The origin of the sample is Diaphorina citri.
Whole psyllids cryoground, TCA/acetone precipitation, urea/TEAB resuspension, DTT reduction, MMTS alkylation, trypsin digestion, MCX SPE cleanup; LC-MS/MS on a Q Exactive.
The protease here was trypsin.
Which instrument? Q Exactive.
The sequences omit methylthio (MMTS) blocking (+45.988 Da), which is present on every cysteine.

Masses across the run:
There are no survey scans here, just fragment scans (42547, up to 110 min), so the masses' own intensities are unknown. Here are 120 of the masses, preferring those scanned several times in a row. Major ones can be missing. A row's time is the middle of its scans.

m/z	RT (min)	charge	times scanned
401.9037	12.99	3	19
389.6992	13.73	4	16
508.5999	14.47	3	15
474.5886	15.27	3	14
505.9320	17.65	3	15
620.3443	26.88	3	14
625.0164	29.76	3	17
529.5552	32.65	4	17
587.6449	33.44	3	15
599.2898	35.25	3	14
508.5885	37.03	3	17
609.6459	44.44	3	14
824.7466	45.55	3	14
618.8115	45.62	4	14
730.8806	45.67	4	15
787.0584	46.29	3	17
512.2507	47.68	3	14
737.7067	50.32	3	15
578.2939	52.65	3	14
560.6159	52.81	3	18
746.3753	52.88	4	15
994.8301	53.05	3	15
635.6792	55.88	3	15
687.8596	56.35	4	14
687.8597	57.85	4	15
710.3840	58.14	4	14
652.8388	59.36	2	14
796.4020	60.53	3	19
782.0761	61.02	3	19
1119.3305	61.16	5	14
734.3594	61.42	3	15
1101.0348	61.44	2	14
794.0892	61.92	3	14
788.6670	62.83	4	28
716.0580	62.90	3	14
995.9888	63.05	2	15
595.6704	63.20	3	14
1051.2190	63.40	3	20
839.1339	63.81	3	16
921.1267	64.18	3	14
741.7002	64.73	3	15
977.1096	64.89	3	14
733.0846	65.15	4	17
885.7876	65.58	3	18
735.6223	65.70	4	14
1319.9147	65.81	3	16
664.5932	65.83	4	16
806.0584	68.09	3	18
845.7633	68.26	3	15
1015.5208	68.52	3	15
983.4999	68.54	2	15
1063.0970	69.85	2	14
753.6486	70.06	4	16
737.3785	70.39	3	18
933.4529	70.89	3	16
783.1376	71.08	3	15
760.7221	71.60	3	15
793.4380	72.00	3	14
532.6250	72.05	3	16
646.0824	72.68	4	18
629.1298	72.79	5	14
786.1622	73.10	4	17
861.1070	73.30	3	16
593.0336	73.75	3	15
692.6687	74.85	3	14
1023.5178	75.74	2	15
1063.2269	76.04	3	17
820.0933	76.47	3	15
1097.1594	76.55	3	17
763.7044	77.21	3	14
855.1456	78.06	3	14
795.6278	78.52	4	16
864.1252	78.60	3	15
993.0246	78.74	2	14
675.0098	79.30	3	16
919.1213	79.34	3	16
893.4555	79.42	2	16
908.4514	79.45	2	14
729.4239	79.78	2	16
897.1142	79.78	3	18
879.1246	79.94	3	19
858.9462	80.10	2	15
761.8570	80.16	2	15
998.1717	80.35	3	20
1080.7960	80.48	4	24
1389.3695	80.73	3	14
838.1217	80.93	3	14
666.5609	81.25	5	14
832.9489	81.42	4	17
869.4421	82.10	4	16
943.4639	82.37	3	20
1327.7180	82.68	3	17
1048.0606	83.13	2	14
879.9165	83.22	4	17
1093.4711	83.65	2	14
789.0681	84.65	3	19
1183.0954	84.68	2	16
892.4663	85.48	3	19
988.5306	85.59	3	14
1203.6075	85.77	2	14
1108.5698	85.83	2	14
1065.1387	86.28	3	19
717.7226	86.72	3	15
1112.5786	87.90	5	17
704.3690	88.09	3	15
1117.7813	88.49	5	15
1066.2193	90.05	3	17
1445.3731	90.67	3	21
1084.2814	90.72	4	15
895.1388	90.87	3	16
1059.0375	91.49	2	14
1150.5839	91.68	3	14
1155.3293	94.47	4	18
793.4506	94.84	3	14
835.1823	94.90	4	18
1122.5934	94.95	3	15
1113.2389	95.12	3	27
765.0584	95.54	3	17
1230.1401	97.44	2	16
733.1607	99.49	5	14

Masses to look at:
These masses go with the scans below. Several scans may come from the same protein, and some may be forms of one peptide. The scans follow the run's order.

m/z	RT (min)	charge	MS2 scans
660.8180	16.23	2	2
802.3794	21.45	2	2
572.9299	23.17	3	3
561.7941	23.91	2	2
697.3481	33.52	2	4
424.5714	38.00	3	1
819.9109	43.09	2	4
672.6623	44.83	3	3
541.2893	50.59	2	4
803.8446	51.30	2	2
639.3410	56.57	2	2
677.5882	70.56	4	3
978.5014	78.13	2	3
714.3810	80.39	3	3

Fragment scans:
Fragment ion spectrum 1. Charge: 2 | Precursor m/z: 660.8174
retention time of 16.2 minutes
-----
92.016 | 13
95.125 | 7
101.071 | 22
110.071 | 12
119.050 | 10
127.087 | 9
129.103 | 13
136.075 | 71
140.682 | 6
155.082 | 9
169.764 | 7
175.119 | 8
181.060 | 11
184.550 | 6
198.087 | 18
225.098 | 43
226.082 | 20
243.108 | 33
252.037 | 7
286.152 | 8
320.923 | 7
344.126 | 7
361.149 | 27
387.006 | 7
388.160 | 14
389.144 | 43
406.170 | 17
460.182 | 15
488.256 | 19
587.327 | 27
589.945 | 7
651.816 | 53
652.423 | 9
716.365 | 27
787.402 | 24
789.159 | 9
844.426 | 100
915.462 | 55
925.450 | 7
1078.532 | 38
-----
Best candidate: QNYAGAEVNAQR
Estimated confidence: secure
Other candidates: -
Protein: LOW QUALITY PROTEIN: laminin subunit gamma-1 (LOC103508584, A0A3Q0IWC8)
Interpreted peaks: 175.119 y1, 488.256 y4, 587.327 y5, 716.365 y6, 787.402 y7, 844.426 y8, 915.462 y9, 1078.532 y10, 243.108 b2, 406.170 b3, 286.152 y2-NH3, 225.098 b2-H2O, 226.082 b2-NH3, 388.160 b3-H2O, 389.144 b3-NH3, 460.182 b4-NH3, 101.071 a1, 651.816 precursor-H2O++, 136.075 immonium Y

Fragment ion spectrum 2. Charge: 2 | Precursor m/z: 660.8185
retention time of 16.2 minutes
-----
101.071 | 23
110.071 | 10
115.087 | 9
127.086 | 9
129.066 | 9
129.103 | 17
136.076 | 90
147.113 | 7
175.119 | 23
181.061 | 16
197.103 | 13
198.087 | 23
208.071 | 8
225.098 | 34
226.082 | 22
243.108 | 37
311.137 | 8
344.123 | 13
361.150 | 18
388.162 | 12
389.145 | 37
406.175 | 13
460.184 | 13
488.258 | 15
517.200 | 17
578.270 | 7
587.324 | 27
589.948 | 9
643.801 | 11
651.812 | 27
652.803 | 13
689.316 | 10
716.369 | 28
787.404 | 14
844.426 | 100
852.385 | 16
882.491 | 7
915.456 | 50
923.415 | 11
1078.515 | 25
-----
Same precursor as scan 1 and at about the same time. The peaks in common include scan 1's y1, y4, y5, y6, y7, y8, y9 and y10.
Best candidate: QNYAGAEVNAQR
Estimated confidence: secure
Other candidates: -
Protein: LOW QUALITY PROTEIN: laminin subunit gamma-1 (LOC103508584, A0A3Q0IWC8)
Interpreted peaks: 175.119 y1, 488.258 y4, 587.324 y5, 716.369 y6, 787.404 y7, 844.426 y8, 915.456 y9, 1078.515 y10, 243.108 b2, 406.175 b3, 225.098 b2-H2O, 226.082 b2-NH3, 388.162 b3-H2O, 389.145 b3-NH3, 460.184 b4-NH3, 517.200 b5-NH3, 101.071 a1, 651.812 precursor-H2O++, 129.066 internal AG, 136.076 immonium Y

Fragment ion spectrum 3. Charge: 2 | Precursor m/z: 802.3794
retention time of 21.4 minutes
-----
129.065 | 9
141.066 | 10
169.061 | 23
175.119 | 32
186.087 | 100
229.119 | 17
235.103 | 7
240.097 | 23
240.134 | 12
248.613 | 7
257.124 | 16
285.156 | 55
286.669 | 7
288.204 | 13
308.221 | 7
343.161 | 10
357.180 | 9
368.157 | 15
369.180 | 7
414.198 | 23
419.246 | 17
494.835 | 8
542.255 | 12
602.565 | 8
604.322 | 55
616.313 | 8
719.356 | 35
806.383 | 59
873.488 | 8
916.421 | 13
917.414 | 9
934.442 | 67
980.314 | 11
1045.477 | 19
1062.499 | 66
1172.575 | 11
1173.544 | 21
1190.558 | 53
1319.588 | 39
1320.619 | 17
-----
Best candidate: ANVEQQQSDANMIR
Estimated confidence: secure
Other candidates: -
Protein: LOW QUALITY PROTEIN: laminin subunit gamma-1 (LOC103508584, A0A3Q0IWC8)
Interpreted peaks: 175.119 y1, 288.204 y2, 419.246 y3, 604.322 y5, 719.356 y6, 806.383 y7, 934.442 y8, 1062.499 y9, 1190.558 y10, 1319.588 y11, 186.087 b2, 285.156 b3, 414.198 b4, 542.255 b5, 916.421 y8-H2O, 917.414 y8-NH3, 1045.477 y9-NH3, 169.061 b2-NH3, 229.119 internal VE, 257.124 internal QQ, 343.161 internal NVE

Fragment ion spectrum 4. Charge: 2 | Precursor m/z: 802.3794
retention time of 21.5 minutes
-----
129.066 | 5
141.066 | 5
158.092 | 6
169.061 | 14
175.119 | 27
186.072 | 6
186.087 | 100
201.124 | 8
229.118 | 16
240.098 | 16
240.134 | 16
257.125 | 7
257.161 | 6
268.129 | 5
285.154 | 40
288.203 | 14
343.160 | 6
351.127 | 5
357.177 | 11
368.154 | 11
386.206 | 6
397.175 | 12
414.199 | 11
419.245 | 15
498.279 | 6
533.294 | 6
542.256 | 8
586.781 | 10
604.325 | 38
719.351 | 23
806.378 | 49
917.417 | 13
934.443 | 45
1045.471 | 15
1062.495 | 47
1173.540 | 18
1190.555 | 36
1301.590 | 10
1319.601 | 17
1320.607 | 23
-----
The same precursor as scan 3 and at about the same time. Recurring here: that scan's y3, y5, y6, y7, y8, y9, y10 and y11.
Best candidate: ANVEQQQSDANMIR
Estimated confidence: secure
Other candidates: -
Protein: LOW QUALITY PROTEIN: laminin subunit gamma-1 (LOC103508584, A0A3Q0IWC8)
Interpreted peaks: 175.119 y1, 288.203 y2, 419.245 y3, 604.325 y5, 719.351 y6, 806.378 y7, 934.443 y8, 1062.495 y9, 1190.555 y10, 1319.601 y11, 186.087 b2, 285.154 b3, 414.199 b4, 542.256 b5, 917.417 y8-NH3, 1045.471 y9-NH3, 1173.540 y10-NH3, 586.781 y10-H2O++, 1301.590 y11-H2O, 169.061 b2-NH3, 268.129 b3-NH3, 397.175 b4-NH3, 158.092 a2, 257.161 a3, 386.206 a4, 201.124 internal VE-CO, 229.118 internal VE, 257.125 internal QQ, 343.160 internal NVE, 357.177 internal VEQ, 1320.607 y11 isotope

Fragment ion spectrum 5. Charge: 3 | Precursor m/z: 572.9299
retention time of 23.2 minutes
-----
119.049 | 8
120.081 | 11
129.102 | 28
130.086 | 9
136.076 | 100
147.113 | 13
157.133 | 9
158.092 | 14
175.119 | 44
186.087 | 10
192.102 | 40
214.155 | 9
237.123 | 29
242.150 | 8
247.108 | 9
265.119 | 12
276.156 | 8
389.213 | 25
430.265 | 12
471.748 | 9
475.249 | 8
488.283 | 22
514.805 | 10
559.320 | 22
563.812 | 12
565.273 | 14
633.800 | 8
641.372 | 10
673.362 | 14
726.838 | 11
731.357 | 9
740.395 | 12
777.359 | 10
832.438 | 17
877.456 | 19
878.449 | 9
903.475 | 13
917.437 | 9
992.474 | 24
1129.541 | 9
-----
Best candidate: YTADHHN(+0.98)GFNAVVDR
Estimated confidence: secure
Other candidates: -
Protein: Cuticle protein 7-like (LOC103518903, A0A1S3DI95)
Interpreted peaks: 175.119 y1, 389.213 y3, 488.283 y4, 559.320 y5, 673.362 y6, 877.456 y8, 992.474 y9, 1129.541 y10, 565.273 y10++, 633.800 y11++, 726.838 y13++, 777.359 y14++, 265.119 b2, 158.092 y1-NH3, 247.108 b2-H2O, 237.123 a2, 186.087 internal NA, 120.081 immonium F, 136.076 immonium Y

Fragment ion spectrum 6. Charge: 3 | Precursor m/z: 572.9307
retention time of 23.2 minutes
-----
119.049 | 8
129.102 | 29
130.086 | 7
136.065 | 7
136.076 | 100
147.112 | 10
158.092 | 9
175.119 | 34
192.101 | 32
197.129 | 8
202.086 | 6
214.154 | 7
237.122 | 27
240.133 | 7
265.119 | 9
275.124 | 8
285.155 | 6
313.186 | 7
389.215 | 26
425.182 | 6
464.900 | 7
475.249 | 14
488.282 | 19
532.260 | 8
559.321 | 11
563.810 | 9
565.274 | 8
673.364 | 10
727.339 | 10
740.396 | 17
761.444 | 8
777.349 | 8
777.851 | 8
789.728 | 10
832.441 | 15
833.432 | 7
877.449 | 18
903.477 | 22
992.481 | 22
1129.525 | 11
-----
Same precursor as scan 5 and at about the same time. Recurring here: that scan's y1, y3, y4, y5, y6, y8, y9 and y10++.
Best candidate: YTADHHN(+0.98)GFNAVVDR
Estimated confidence: secure
Other candidates: -
Protein: Cuticle protein 7-like (LOC103518903, A0A1S3DI95)
Interpreted peaks: 175.119 y1, 389.215 y3, 488.282 y4, 559.321 y5, 673.364 y6, 877.449 y8, 992.481 y9, 565.274 y10++, 265.119 b2, 158.092 y1-NH3, 237.122 a2, 275.124 internal HH, 285.155 internal NAV, 136.076 immonium Y

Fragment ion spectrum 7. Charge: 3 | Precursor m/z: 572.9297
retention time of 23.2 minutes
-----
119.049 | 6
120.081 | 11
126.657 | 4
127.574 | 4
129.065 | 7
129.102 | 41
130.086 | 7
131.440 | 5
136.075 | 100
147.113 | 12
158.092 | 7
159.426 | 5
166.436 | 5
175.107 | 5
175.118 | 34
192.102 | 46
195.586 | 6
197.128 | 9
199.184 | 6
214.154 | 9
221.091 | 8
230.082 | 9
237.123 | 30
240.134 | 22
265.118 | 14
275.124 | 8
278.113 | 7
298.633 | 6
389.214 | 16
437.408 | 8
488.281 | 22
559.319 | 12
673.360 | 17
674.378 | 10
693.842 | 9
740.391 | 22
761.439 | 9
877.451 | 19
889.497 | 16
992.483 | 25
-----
Same precursor as scan 5 and at about the same time. Recurring here: that scan's b2, y1, y3, y4, y5, y6, y8 and y9.
Best candidate: YTADHHN(+0.98)GFNAVVDR
Estimated confidence: probable
Other candidates: -
Protein: Cuticle protein 7-like (LOC103518903, A0A1S3DI95)
Interpreted peaks: 175.118 y1, 389.214 y3, 488.281 y4, 559.319 y5, 673.360 y6, 877.451 y8, 992.483 y9, 265.118 b2, 158.092 y1-NH3, 237.123 a2, 275.124 internal HH, 120.081 immonium F, 136.075 immonium Y

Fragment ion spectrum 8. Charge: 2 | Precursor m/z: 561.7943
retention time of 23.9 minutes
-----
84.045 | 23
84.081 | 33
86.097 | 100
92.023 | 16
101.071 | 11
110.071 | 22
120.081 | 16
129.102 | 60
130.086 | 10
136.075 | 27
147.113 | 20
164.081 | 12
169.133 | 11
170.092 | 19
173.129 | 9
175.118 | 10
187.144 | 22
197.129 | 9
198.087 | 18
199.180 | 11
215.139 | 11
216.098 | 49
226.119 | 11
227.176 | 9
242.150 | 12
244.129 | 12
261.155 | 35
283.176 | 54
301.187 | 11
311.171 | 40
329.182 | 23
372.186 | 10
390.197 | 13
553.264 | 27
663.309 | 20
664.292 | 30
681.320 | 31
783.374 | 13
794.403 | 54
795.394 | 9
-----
Best candidate: GGTLIQYENK
Estimated confidence: secure
Other candidates: -
Protein: UTP--glucose-1-phosphate uridylyltransferase (LOC103516542, A0A1S4EKA4)
Interpreted peaks: 147.113 y1, 261.155 y2, 390.197 y3, 553.264 y4, 681.320 y5, 794.403 y6, 216.098 b3, 329.182 b4, 129.102 y1-H2O, 130.086 y1-NH3, 244.129 y2-NH3, 372.186 y3-H2O, 663.309 y5-H2O, 664.292 y5-NH3, 198.087 b3-H2O, 311.171 b4-H2O, 301.187 a4, 187.144 internal TL-CO, 197.129 internal TL-H2O, 199.180 internal LI-CO, 215.139 internal TL, 227.176 internal LI, 242.150 internal IQ, 84.045 immonium E-H2O, 84.081 immonium K-NH3, 86.097 immonium L/I, 101.071 immonium Q, 136.075 immonium Y

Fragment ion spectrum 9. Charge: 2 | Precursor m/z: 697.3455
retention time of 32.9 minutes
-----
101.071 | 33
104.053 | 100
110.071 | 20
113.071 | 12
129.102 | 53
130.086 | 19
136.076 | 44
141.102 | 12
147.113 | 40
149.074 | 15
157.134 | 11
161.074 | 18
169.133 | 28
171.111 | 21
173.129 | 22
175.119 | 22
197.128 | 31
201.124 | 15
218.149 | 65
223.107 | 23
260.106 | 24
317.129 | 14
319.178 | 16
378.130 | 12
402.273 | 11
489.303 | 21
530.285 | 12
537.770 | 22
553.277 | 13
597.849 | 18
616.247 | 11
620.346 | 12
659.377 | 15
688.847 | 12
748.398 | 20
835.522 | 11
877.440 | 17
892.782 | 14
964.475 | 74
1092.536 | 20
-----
Best candidate: LGMQSEQMSAIAK
Estimated confidence: secure
Other candidates: -
Protein: LOW QUALITY PROTEIN: laminin subunit gamma-1 (LOC103508584, A0A3Q0IWC8)
Interpreted peaks: 147.113 y1, 218.149 y2, 402.273 y4, 489.303 y5, 620.346 y6, 748.398 y7, 877.440 y8, 964.475 y9, 1092.536 y10, 171.111 b2, 129.102 y1-H2O, 130.086 y1-NH3, 201.124 y2-NH3, 537.770 y10-H2O++, 260.106 internal MQ, 317.129 internal GMQ, 101.071 immonium Q, 104.053 immonium M

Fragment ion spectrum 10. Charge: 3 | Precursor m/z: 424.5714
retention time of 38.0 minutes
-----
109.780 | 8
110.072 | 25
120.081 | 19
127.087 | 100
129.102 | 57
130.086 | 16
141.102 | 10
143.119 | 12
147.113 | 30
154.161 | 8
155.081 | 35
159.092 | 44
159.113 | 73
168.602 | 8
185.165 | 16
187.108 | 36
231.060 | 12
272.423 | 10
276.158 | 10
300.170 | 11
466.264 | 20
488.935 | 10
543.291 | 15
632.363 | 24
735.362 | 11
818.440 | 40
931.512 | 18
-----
Best candidate: GPSVIWDKIEK
Estimated confidence: secure
Other candidates: -
Protein: UTP--glucose-1-phosphate uridylyltransferase (LOC103516542, A0A1S4EKA4)
Interpreted peaks: 147.113 y1, 276.158 y2, 632.363 y5, 818.440 y6, 931.512 y7, 466.264 y7++, 155.081 b2, 129.102 y1-H2O, 130.086 y1-NH3, 127.087 a2, 159.113 internal SV-CO, 187.108 internal SV, 300.170 internal IW, 543.291 internal IWDK, 159.092 immonium W

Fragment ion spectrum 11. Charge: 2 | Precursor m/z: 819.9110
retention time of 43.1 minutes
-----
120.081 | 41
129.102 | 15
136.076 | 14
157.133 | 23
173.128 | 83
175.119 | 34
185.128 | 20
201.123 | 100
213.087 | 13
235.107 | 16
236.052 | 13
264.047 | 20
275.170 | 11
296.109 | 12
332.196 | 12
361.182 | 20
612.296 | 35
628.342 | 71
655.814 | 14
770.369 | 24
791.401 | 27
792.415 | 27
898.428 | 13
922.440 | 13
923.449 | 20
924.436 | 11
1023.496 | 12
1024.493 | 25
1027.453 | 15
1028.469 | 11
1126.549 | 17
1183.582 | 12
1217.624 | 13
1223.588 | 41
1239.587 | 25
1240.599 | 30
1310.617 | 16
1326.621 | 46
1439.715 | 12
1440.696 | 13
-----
Best candidate: not identified

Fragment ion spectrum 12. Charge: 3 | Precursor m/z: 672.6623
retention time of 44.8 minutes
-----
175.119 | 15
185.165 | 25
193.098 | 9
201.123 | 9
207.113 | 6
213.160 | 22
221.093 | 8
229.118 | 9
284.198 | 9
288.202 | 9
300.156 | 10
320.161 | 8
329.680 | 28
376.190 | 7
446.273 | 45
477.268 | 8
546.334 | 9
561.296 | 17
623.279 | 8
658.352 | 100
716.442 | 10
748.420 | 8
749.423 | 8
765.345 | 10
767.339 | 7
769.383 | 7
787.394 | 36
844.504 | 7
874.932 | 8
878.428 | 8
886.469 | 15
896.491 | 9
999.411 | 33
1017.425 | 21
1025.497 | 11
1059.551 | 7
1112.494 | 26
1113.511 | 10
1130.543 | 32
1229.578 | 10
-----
Best candidate: DGDVVHGSYSLVEPDGTLR
Estimated confidence: secure
Other candidates: -
Protein: Cuticle protein 7-like (LOC103518903, A0A1S3DI95)
Interpreted peaks: 175.119 y1, 288.202 y2, 446.273 y4, 561.296 y5, 658.352 y6, 329.680 y6++, 787.394 y7, 886.469 y8, 623.279 b6, 767.339 b8, 1017.425 b10, 1229.578 b12, 769.383 y7-H2O, 999.411 b10-H2O, 1112.494 b11-H2O, 185.165 internal LV-CO, 201.123 internal SL, 213.160 internal LV, 229.118 internal VE

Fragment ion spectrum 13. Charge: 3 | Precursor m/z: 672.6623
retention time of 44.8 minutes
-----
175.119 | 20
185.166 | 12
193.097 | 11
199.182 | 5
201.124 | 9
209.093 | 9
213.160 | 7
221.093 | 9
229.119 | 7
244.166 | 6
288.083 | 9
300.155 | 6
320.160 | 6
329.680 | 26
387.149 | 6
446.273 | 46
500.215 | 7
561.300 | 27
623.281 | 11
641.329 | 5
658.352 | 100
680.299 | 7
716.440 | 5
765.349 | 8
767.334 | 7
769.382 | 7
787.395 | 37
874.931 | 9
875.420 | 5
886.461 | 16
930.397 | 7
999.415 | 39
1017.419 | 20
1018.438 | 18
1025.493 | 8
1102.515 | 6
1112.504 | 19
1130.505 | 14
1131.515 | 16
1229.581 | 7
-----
Same precursor as scan 12 and at about the same time. Recurring here: that scan's b12, y1, y4, y5, y6, y6++, y7 and y8.
Best candidate: DGDVVHGSYSLVEPDGTLR
Estimated confidence: secure
Other candidates: -
Protein: Cuticle protein 7-like (LOC103518903, A0A1S3DI95)
Interpreted peaks: 175.119 y1, 446.273 y4, 561.300 y5, 658.352 y6, 329.680 y6++, 787.395 y7, 886.461 y8, 288.083 b3, 387.149 b4, 623.281 b6, 680.299 b7, 767.334 b8, 930.397 b9, 1017.419 b10, 1130.505 b11, 1229.581 b12, 641.329 y6-NH3, 769.382 y7-H2O, 999.415 b10-H2O, 500.215 b10-H2O++, 1112.504 b11-H2O, 1102.515 a11, 185.166 internal LV-CO, 201.124 internal SL, 213.160 internal LV, 229.119 internal VE, 1131.515 b11 isotope

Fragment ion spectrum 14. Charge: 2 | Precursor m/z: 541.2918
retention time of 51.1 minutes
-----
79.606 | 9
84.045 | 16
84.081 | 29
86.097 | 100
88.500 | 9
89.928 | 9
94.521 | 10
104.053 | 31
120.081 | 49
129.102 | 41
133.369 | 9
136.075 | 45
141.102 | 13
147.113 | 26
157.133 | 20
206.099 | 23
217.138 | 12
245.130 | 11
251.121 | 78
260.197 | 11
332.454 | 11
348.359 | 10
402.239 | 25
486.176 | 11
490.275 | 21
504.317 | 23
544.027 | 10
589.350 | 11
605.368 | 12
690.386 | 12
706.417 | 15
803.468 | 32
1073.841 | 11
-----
Best candidate: MFPTTPFIK
Estimated confidence: secure
Other candidates: -
Protein: UTP--glucose-1-phosphate uridylyltransferase (LOC103516542, A0A1S4EKA4)
Interpreted peaks: 147.113 y1, 260.197 y2, 504.317 y4, 605.368 y5, 706.417 y6, 803.468 y7, 402.239 y7++, 129.102 y1-H2O, 251.121 a2, 245.130 internal FP, 84.081 immonium K-NH3, 86.097 immonium L/I, 104.053 immonium M, 120.081 immonium F

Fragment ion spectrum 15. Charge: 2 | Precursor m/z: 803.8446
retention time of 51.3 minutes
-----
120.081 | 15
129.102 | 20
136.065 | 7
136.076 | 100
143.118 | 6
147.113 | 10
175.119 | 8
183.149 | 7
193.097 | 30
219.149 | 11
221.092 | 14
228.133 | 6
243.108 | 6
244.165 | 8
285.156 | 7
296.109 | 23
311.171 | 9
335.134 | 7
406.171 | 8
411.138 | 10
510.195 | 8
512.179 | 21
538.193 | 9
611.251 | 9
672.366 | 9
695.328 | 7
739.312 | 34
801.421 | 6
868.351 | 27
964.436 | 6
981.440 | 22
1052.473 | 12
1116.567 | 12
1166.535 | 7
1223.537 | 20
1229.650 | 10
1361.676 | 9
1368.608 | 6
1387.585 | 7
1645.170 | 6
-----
Best candidate: GYYGNALEGAVTDCK
Estimated confidence: secure
Other candidates: -
Protein: LOW QUALITY PROTEIN: laminin subunit gamma-1 (LOC103508584, A0A3Q0IWC8)
Interpreted peaks: 147.113 y1, 296.109 y2, 411.138 y3, 512.179 y4, 611.251 y5, 739.312 y7, 868.351 y8, 981.440 y9, 1052.473 y10, 1223.537 y12, 221.092 b2, 129.102 y1-H2O, 538.193 b5-NH3, 193.097 a2, 228.133 internal GAV, 243.108 internal GNA, 335.134 internal YGN, 406.171 internal YGNA, 136.076 immonium Y

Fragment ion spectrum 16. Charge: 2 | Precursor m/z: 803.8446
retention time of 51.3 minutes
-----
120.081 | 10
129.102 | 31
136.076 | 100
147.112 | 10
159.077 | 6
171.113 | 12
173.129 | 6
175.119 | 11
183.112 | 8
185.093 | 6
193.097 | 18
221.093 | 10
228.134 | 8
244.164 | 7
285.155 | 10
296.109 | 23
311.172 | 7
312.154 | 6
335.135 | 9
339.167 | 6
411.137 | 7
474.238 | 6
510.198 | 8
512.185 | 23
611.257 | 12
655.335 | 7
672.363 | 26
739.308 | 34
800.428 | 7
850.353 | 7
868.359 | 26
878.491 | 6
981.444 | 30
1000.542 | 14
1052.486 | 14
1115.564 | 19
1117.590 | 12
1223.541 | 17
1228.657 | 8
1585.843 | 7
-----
Same precursor as scan 15 and at about the same time. The peaks in common include scan 15's y3, y4, y5, y7, y8, y9, y10 and y12.
Best candidate: GYYGNALEGAVTDCK
Estimated confidence: secure
Other candidates: -
Protein: LOW QUALITY PROTEIN: laminin subunit gamma-1 (LOC103508584, A0A3Q0IWC8)
Interpreted peaks: 147.112 y1, 296.109 y2, 411.137 y3, 512.185 y4, 611.257 y5, 739.308 y7, 868.359 y8, 981.444 y9, 1052.486 y10, 1223.541 y12, 221.093 b2, 129.102 y1-H2O, 850.353 y8-H2O, 193.097 a2, 171.113 internal AV, 228.134 internal GAV, 335.135 internal YGN, 136.076 immonium Y

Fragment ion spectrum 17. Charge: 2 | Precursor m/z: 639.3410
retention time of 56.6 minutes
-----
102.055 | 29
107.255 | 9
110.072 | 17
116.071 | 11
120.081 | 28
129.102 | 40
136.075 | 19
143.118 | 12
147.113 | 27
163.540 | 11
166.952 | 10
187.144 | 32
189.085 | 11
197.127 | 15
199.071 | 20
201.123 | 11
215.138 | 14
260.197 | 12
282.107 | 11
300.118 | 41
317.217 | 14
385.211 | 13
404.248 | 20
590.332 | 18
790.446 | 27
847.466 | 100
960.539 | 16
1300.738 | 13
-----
Best candidate: ESTLGSLWSGIK
Estimated confidence: secure
Other candidates: -
Protein: Serine/threonine-protein phosphatase 2A 65 kDa regulatory subunit A alpha isoform (LOC103516063, A0A1S3DCX2)
Interpreted peaks: 147.113 y1, 260.197 y2, 317.217 y3, 404.248 y4, 590.332 y5, 790.446 y7, 847.466 y8, 960.539 y9, 129.102 y1-H2O, 199.071 b2-H2O, 300.118 b3-H2O, 102.055 a1, 189.085 a2, 187.144 internal TL-CO, 197.127 internal TL-H2O, 201.123 internal SL, 215.138 internal TL

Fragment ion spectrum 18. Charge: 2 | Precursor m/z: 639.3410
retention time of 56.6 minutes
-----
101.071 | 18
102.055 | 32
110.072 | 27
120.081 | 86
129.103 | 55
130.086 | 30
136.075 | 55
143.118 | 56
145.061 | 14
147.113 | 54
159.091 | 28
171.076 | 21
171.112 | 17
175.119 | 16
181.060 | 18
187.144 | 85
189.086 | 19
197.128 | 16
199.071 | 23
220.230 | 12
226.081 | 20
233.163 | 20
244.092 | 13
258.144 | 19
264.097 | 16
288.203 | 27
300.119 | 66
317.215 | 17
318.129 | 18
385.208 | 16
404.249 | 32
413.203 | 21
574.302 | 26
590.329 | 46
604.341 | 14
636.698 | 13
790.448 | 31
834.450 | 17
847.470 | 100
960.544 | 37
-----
The same precursor as scan 17 and at about the same time. The peaks in common include that scan's y1, y3, y4, y5, y7, y8 and y9.
Best candidate: ESTLGSLWSGIK
Estimated confidence: secure
Other candidates: -
Protein: Serine/threonine-protein phosphatase 2A 65 kDa regulatory subunit A alpha isoform (LOC103516063, A0A1S3DCX2)
Interpreted peaks: 147.113 y1, 317.215 y3, 404.249 y4, 590.329 y5, 790.448 y7, 847.470 y8, 960.544 y9, 318.129 b3, 129.103 y1-H2O, 130.086 y1-NH3, 199.071 b2-H2O, 300.119 b3-H2O, 413.203 b4-H2O, 102.055 a1, 189.086 a2, 143.118 internal LG-CO, 145.061 internal GS, 171.112 internal LG, 258.144 internal LGS, 159.091 immonium W

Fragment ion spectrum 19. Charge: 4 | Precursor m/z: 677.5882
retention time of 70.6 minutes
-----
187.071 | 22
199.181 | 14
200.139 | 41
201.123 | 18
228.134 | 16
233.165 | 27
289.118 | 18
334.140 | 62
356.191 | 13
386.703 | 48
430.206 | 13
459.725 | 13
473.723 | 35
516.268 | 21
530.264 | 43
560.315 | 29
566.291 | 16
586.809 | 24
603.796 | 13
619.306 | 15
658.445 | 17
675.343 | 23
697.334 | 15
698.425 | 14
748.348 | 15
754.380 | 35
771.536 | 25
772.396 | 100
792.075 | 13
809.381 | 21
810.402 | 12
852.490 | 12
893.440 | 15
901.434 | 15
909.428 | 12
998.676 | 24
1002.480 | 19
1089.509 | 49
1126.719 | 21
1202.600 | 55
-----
Best candidate: DAFISLDHDLQHIISTEPDEQKR
Estimated confidence: probable
Other candidates: -
Protein: UTP--glucose-1-phosphate uridylyltransferase (LOC103516542, A0A1S4EKA4)
Interpreted peaks: 560.315 y4, 675.343 y5, 772.396 y6, 386.703 y6++, 901.434 y7, 1002.480 y8, 1089.509 y9, 1202.600 y10, 754.380 y19+++, 792.075 y20+++, 187.071 b2, 334.140 b3, 619.306 b11-H2O++, 201.123 internal IS

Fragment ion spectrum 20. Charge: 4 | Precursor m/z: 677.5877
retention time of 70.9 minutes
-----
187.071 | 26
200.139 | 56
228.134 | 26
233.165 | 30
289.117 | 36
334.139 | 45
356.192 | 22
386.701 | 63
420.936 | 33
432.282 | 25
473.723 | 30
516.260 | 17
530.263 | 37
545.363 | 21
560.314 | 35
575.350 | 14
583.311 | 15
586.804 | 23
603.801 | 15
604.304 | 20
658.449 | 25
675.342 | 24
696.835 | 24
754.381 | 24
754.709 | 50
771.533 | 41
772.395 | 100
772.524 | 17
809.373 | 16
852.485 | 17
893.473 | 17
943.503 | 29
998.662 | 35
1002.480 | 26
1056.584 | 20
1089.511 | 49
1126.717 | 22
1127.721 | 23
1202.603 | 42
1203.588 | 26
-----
The same precursor as scan 19 and at about the same time. Shared peaks include scan 19's y4, y5, y6, y6++, y8, y9, y10 and y19+++.
Best candidate: DAFISLDHDLQHIISTEPDEQKR
Estimated confidence: probable
Other candidates: -
Protein: UTP--glucose-1-phosphate uridylyltransferase (LOC103516542, A0A1S4EKA4)
Interpreted peaks: 560.314 y4, 675.342 y5, 772.395 y6, 386.701 y6++, 1002.480 y8, 1089.511 y9, 1202.603 y10, 754.381 y19+++, 187.071 b2, 334.139 b3, 696.835 b12++, 754.709 y19+++ isotope

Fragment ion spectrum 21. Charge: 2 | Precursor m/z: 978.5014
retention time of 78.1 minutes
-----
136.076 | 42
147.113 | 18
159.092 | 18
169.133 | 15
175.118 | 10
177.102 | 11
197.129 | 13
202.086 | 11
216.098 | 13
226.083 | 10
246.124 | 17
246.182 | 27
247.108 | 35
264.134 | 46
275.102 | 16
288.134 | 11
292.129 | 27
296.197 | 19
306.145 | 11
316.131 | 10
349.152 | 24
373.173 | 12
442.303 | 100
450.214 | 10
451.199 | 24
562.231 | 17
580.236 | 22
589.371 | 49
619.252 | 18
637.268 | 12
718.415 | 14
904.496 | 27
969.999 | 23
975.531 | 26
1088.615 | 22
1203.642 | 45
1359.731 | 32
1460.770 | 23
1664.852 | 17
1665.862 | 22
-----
Best candidate: QYGFTGVDLAWEFPVVK
Estimated confidence: secure
Other candidates: -
Protein: Serine/threonine-protein phosphatase 2A 65 kDa regulatory subunit A alpha isoform (LOC103516063, A0A1S3DCX2)
Interpreted peaks: 147.113 y1, 246.182 y2, 442.303 y4, 589.371 y5, 718.415 y6, 904.496 y7, 975.531 y8, 1088.615 y9, 1203.642 y10, 1359.731 y12, 1460.770 y13, 292.129 b2, 349.152 b3, 275.102 b2-NH3, 580.236 b5-NH3, 637.268 b6-NH3, 264.134 a2, 169.133 internal PV-CO, 197.129 internal PV, 288.134 internal WE-CO, 296.197 internal PVV, 306.145 internal GFT, 316.131 internal WE, 373.173 internal TGVD, 136.076 immonium Y, 159.092 immonium W

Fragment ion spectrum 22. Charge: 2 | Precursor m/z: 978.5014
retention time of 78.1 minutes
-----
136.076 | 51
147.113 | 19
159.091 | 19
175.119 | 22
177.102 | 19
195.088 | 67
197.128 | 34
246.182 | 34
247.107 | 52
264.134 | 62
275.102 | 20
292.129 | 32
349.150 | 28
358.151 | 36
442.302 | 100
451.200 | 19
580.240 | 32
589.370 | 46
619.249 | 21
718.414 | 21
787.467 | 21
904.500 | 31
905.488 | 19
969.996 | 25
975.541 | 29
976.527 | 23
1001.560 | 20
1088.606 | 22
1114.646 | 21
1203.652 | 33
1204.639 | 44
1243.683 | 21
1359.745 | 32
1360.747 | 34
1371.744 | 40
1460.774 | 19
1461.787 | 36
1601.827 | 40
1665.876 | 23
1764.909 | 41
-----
Same precursor as scan 21 and at about the same time. Shared peaks include that scan's y5, y6, y7, y8, y9, y10, y12 and y13.
Best candidate: QYGFTGVDLAWEFPVVK
Estimated confidence: secure
Other candidates: -
Protein: Serine/threonine-protein phosphatase 2A 65 kDa regulatory subunit A alpha isoform (LOC103516063, A0A1S3DCX2)
Interpreted peaks: 147.113 y1, 246.182 y2, 442.302 y4, 589.370 y5, 718.414 y6, 904.500 y7, 975.541 y8, 1088.606 y9, 1203.652 y10, 1359.745 y12, 1460.774 y13, 292.129 b2, 349.150 b3, 275.102 b2-NH3, 580.240 b5-NH3, 264.134 a2, 969.996 precursor-NH3++, 197.128 internal PV, 136.076 immonium Y, 159.091 immonium W, 1360.747 y12 isotope

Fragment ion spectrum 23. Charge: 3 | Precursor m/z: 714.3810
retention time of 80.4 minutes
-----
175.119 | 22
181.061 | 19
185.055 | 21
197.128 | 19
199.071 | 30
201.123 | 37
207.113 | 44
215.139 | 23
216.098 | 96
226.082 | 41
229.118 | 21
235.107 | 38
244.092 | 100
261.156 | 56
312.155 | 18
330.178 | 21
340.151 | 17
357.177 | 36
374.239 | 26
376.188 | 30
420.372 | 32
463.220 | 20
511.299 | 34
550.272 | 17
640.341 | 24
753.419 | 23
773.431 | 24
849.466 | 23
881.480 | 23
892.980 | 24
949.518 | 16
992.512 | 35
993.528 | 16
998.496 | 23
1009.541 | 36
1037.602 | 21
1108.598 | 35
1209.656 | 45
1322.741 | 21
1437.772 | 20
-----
Best candidate: NELSFLDLTVQQLEHLNK
Estimated confidence: secure
Other candidates: -
Protein: UTP--glucose-1-phosphate uridylyltransferase (LOC103516542, A0A1S4EKA4)
Interpreted peaks: 261.156 y2, 374.239 y3, 511.299 y4, 640.341 y5, 753.419 y6, 881.480 y7, 1009.541 y8, 1108.598 y9, 1209.656 y10, 1322.741 y11, 1437.772 y12, 849.466 y14++, 892.980 y15++, 949.518 y16++, 244.092 b2, 357.177 b3, 992.512 y8-NH3, 226.082 b2-H2O, 340.151 b3-NH3, 216.098 a2, 197.128 internal LT-H2O, 201.123 internal LS, 207.113 internal SF-CO, 215.139 internal LT, 229.118 internal LD, 235.107 internal SF, 376.188 internal FLD, 463.220 internal SFLD

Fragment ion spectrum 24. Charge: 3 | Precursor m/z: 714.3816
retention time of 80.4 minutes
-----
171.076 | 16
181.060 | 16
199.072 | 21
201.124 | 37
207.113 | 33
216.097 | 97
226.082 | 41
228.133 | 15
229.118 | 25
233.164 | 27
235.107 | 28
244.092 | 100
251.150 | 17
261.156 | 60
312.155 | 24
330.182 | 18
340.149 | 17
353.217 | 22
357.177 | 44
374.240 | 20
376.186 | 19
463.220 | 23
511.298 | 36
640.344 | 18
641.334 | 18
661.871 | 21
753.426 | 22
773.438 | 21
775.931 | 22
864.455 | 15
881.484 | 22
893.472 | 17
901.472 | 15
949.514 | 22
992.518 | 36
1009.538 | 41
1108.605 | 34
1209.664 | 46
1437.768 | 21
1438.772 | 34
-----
The same precursor as scan 23 and at about the same time. Shared peaks include scan 23's y5, y6, y7, y8, y9, y10, y12 and y16++.
Best candidate: NELSFLDLTVQQLEHLNK
Estimated confidence: secure
Other candidates: -
Protein: UTP--glucose-1-phosphate uridylyltransferase (LOC103516542, A0A1S4EKA4)
Interpreted peaks: 261.156 y2, 374.240 y3, 511.298 y4, 640.344 y5, 753.426 y6, 881.484 y7, 1009.538 y8, 1108.605 y9, 1209.664 y10, 661.871 y11++, 1437.768 y12, 775.931 y13++, 949.514 y16++, 244.092 b2, 357.177 b3, 864.455 y7-NH3, 992.518 y8-NH3, 226.082 b2-H2O, 340.149 b3-NH3, 216.097 a2, 201.124 internal LS, 207.113 internal SF-CO, 228.133 internal VQ, 229.118 internal LD, 235.107 internal SF, 251.150 internal HL, 376.186 internal FLD, 463.220 internal SFLD, 1438.772 y12 isotope

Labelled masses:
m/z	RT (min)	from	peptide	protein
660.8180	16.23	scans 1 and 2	QNYAGAEVNAQR	LOW QUALITY PROTEIN: laminin subunit gamma-1 (A0A3Q0IWC8)
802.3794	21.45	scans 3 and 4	ANVEQQQSDANMIR	LOW QUALITY PROTEIN: laminin subunit gamma-1 (A0A3Q0IWC8)
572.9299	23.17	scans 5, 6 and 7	YTADHHN(+0.98)GFNAVVDR	Cuticle protein 7-like (A0A1S3DI95)
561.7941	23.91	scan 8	GGTLIQYENK	UTP--glucose-1-phosphate uridylyltransferase (A0A1S4EKA4)
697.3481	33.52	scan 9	LGMQSEQMSAIAK	LOW QUALITY PROTEIN: laminin subunit gamma-1 (A0A3Q0IWC8)
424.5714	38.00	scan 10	GPSVIWDKIEK	UTP--glucose-1-phosphate uridylyltransferase (A0A1S4EKA4)
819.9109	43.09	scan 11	unlabelled	-
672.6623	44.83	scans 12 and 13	DGDVVHGSYSLVEPDGTLR	Cuticle protein 7-like (A0A1S3DI95)
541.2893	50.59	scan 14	MFPTTPFIK	UTP--glucose-1-phosphate uridylyltransferase (A0A1S4EKA4)
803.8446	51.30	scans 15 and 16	GYYGNALEGAVTDCK	LOW QUALITY PROTEIN: laminin subunit gamma-1 (A0A3Q0IWC8)
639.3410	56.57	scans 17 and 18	ESTLGSLWSGIK	Serine/threonine-protein phosphatase 2A 65 kDa regulatory subunit A alpha isoform (A0A1S3DCX2)
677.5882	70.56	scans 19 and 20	DAFISLDHDLQHIISTEPDEQKR	UTP--glucose-1-phosphate uridylyltransferase (A0A1S4EKA4)
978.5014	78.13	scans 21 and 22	QYGFTGVDLAWEFPVVK	Serine/threonine-protein phosphatase 2A 65 kDa regulatory subunit A alpha isoform (A0A1S3DCX2)
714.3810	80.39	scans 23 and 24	NELSFLDLTVQQLEHLNK	UTP--glucose-1-phosphate uridylyltransferase (A0A1S4EKA4)

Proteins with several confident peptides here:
- Scans 1, 2, 3, 4, 9, 15 and 16: 4 peptides of LOW QUALITY PROTEIN: laminin subunit gamma-1 (LOC103508584, A0A3Q0IWC8). These scans cover residues 727-741, 1236-1248, 1252-1265 and 1430-1441 of its 1617 residues.
- Scans 5, 6, 7, 12 and 13: 2 peptides of Cuticle protein 7-like (LOC103518903, A0A1S3DI95). These scans cover residues 70-88 and 92-106 of its 228 residues.
- Scans 8, 10, 14, 19, 20, 23 and 24: 5 peptides of UTP--glucose-1-phosphate uridylyltransferase (LOC103516542, A0A1S4EKA4). These scans cover residues 32-54, 76-86, 139-156, 294-303 and 424-432 of its 445 residues.
- Scans 17, 18, 21 and 22: 2 peptides of Serine/threonine-protein phosphatase 2A 65 kDa regulatory subunit A alpha isoform (LOC103516063, A0A1S3DCX2). These scans cover residues 284-300 and 304-315 of its 414 residues.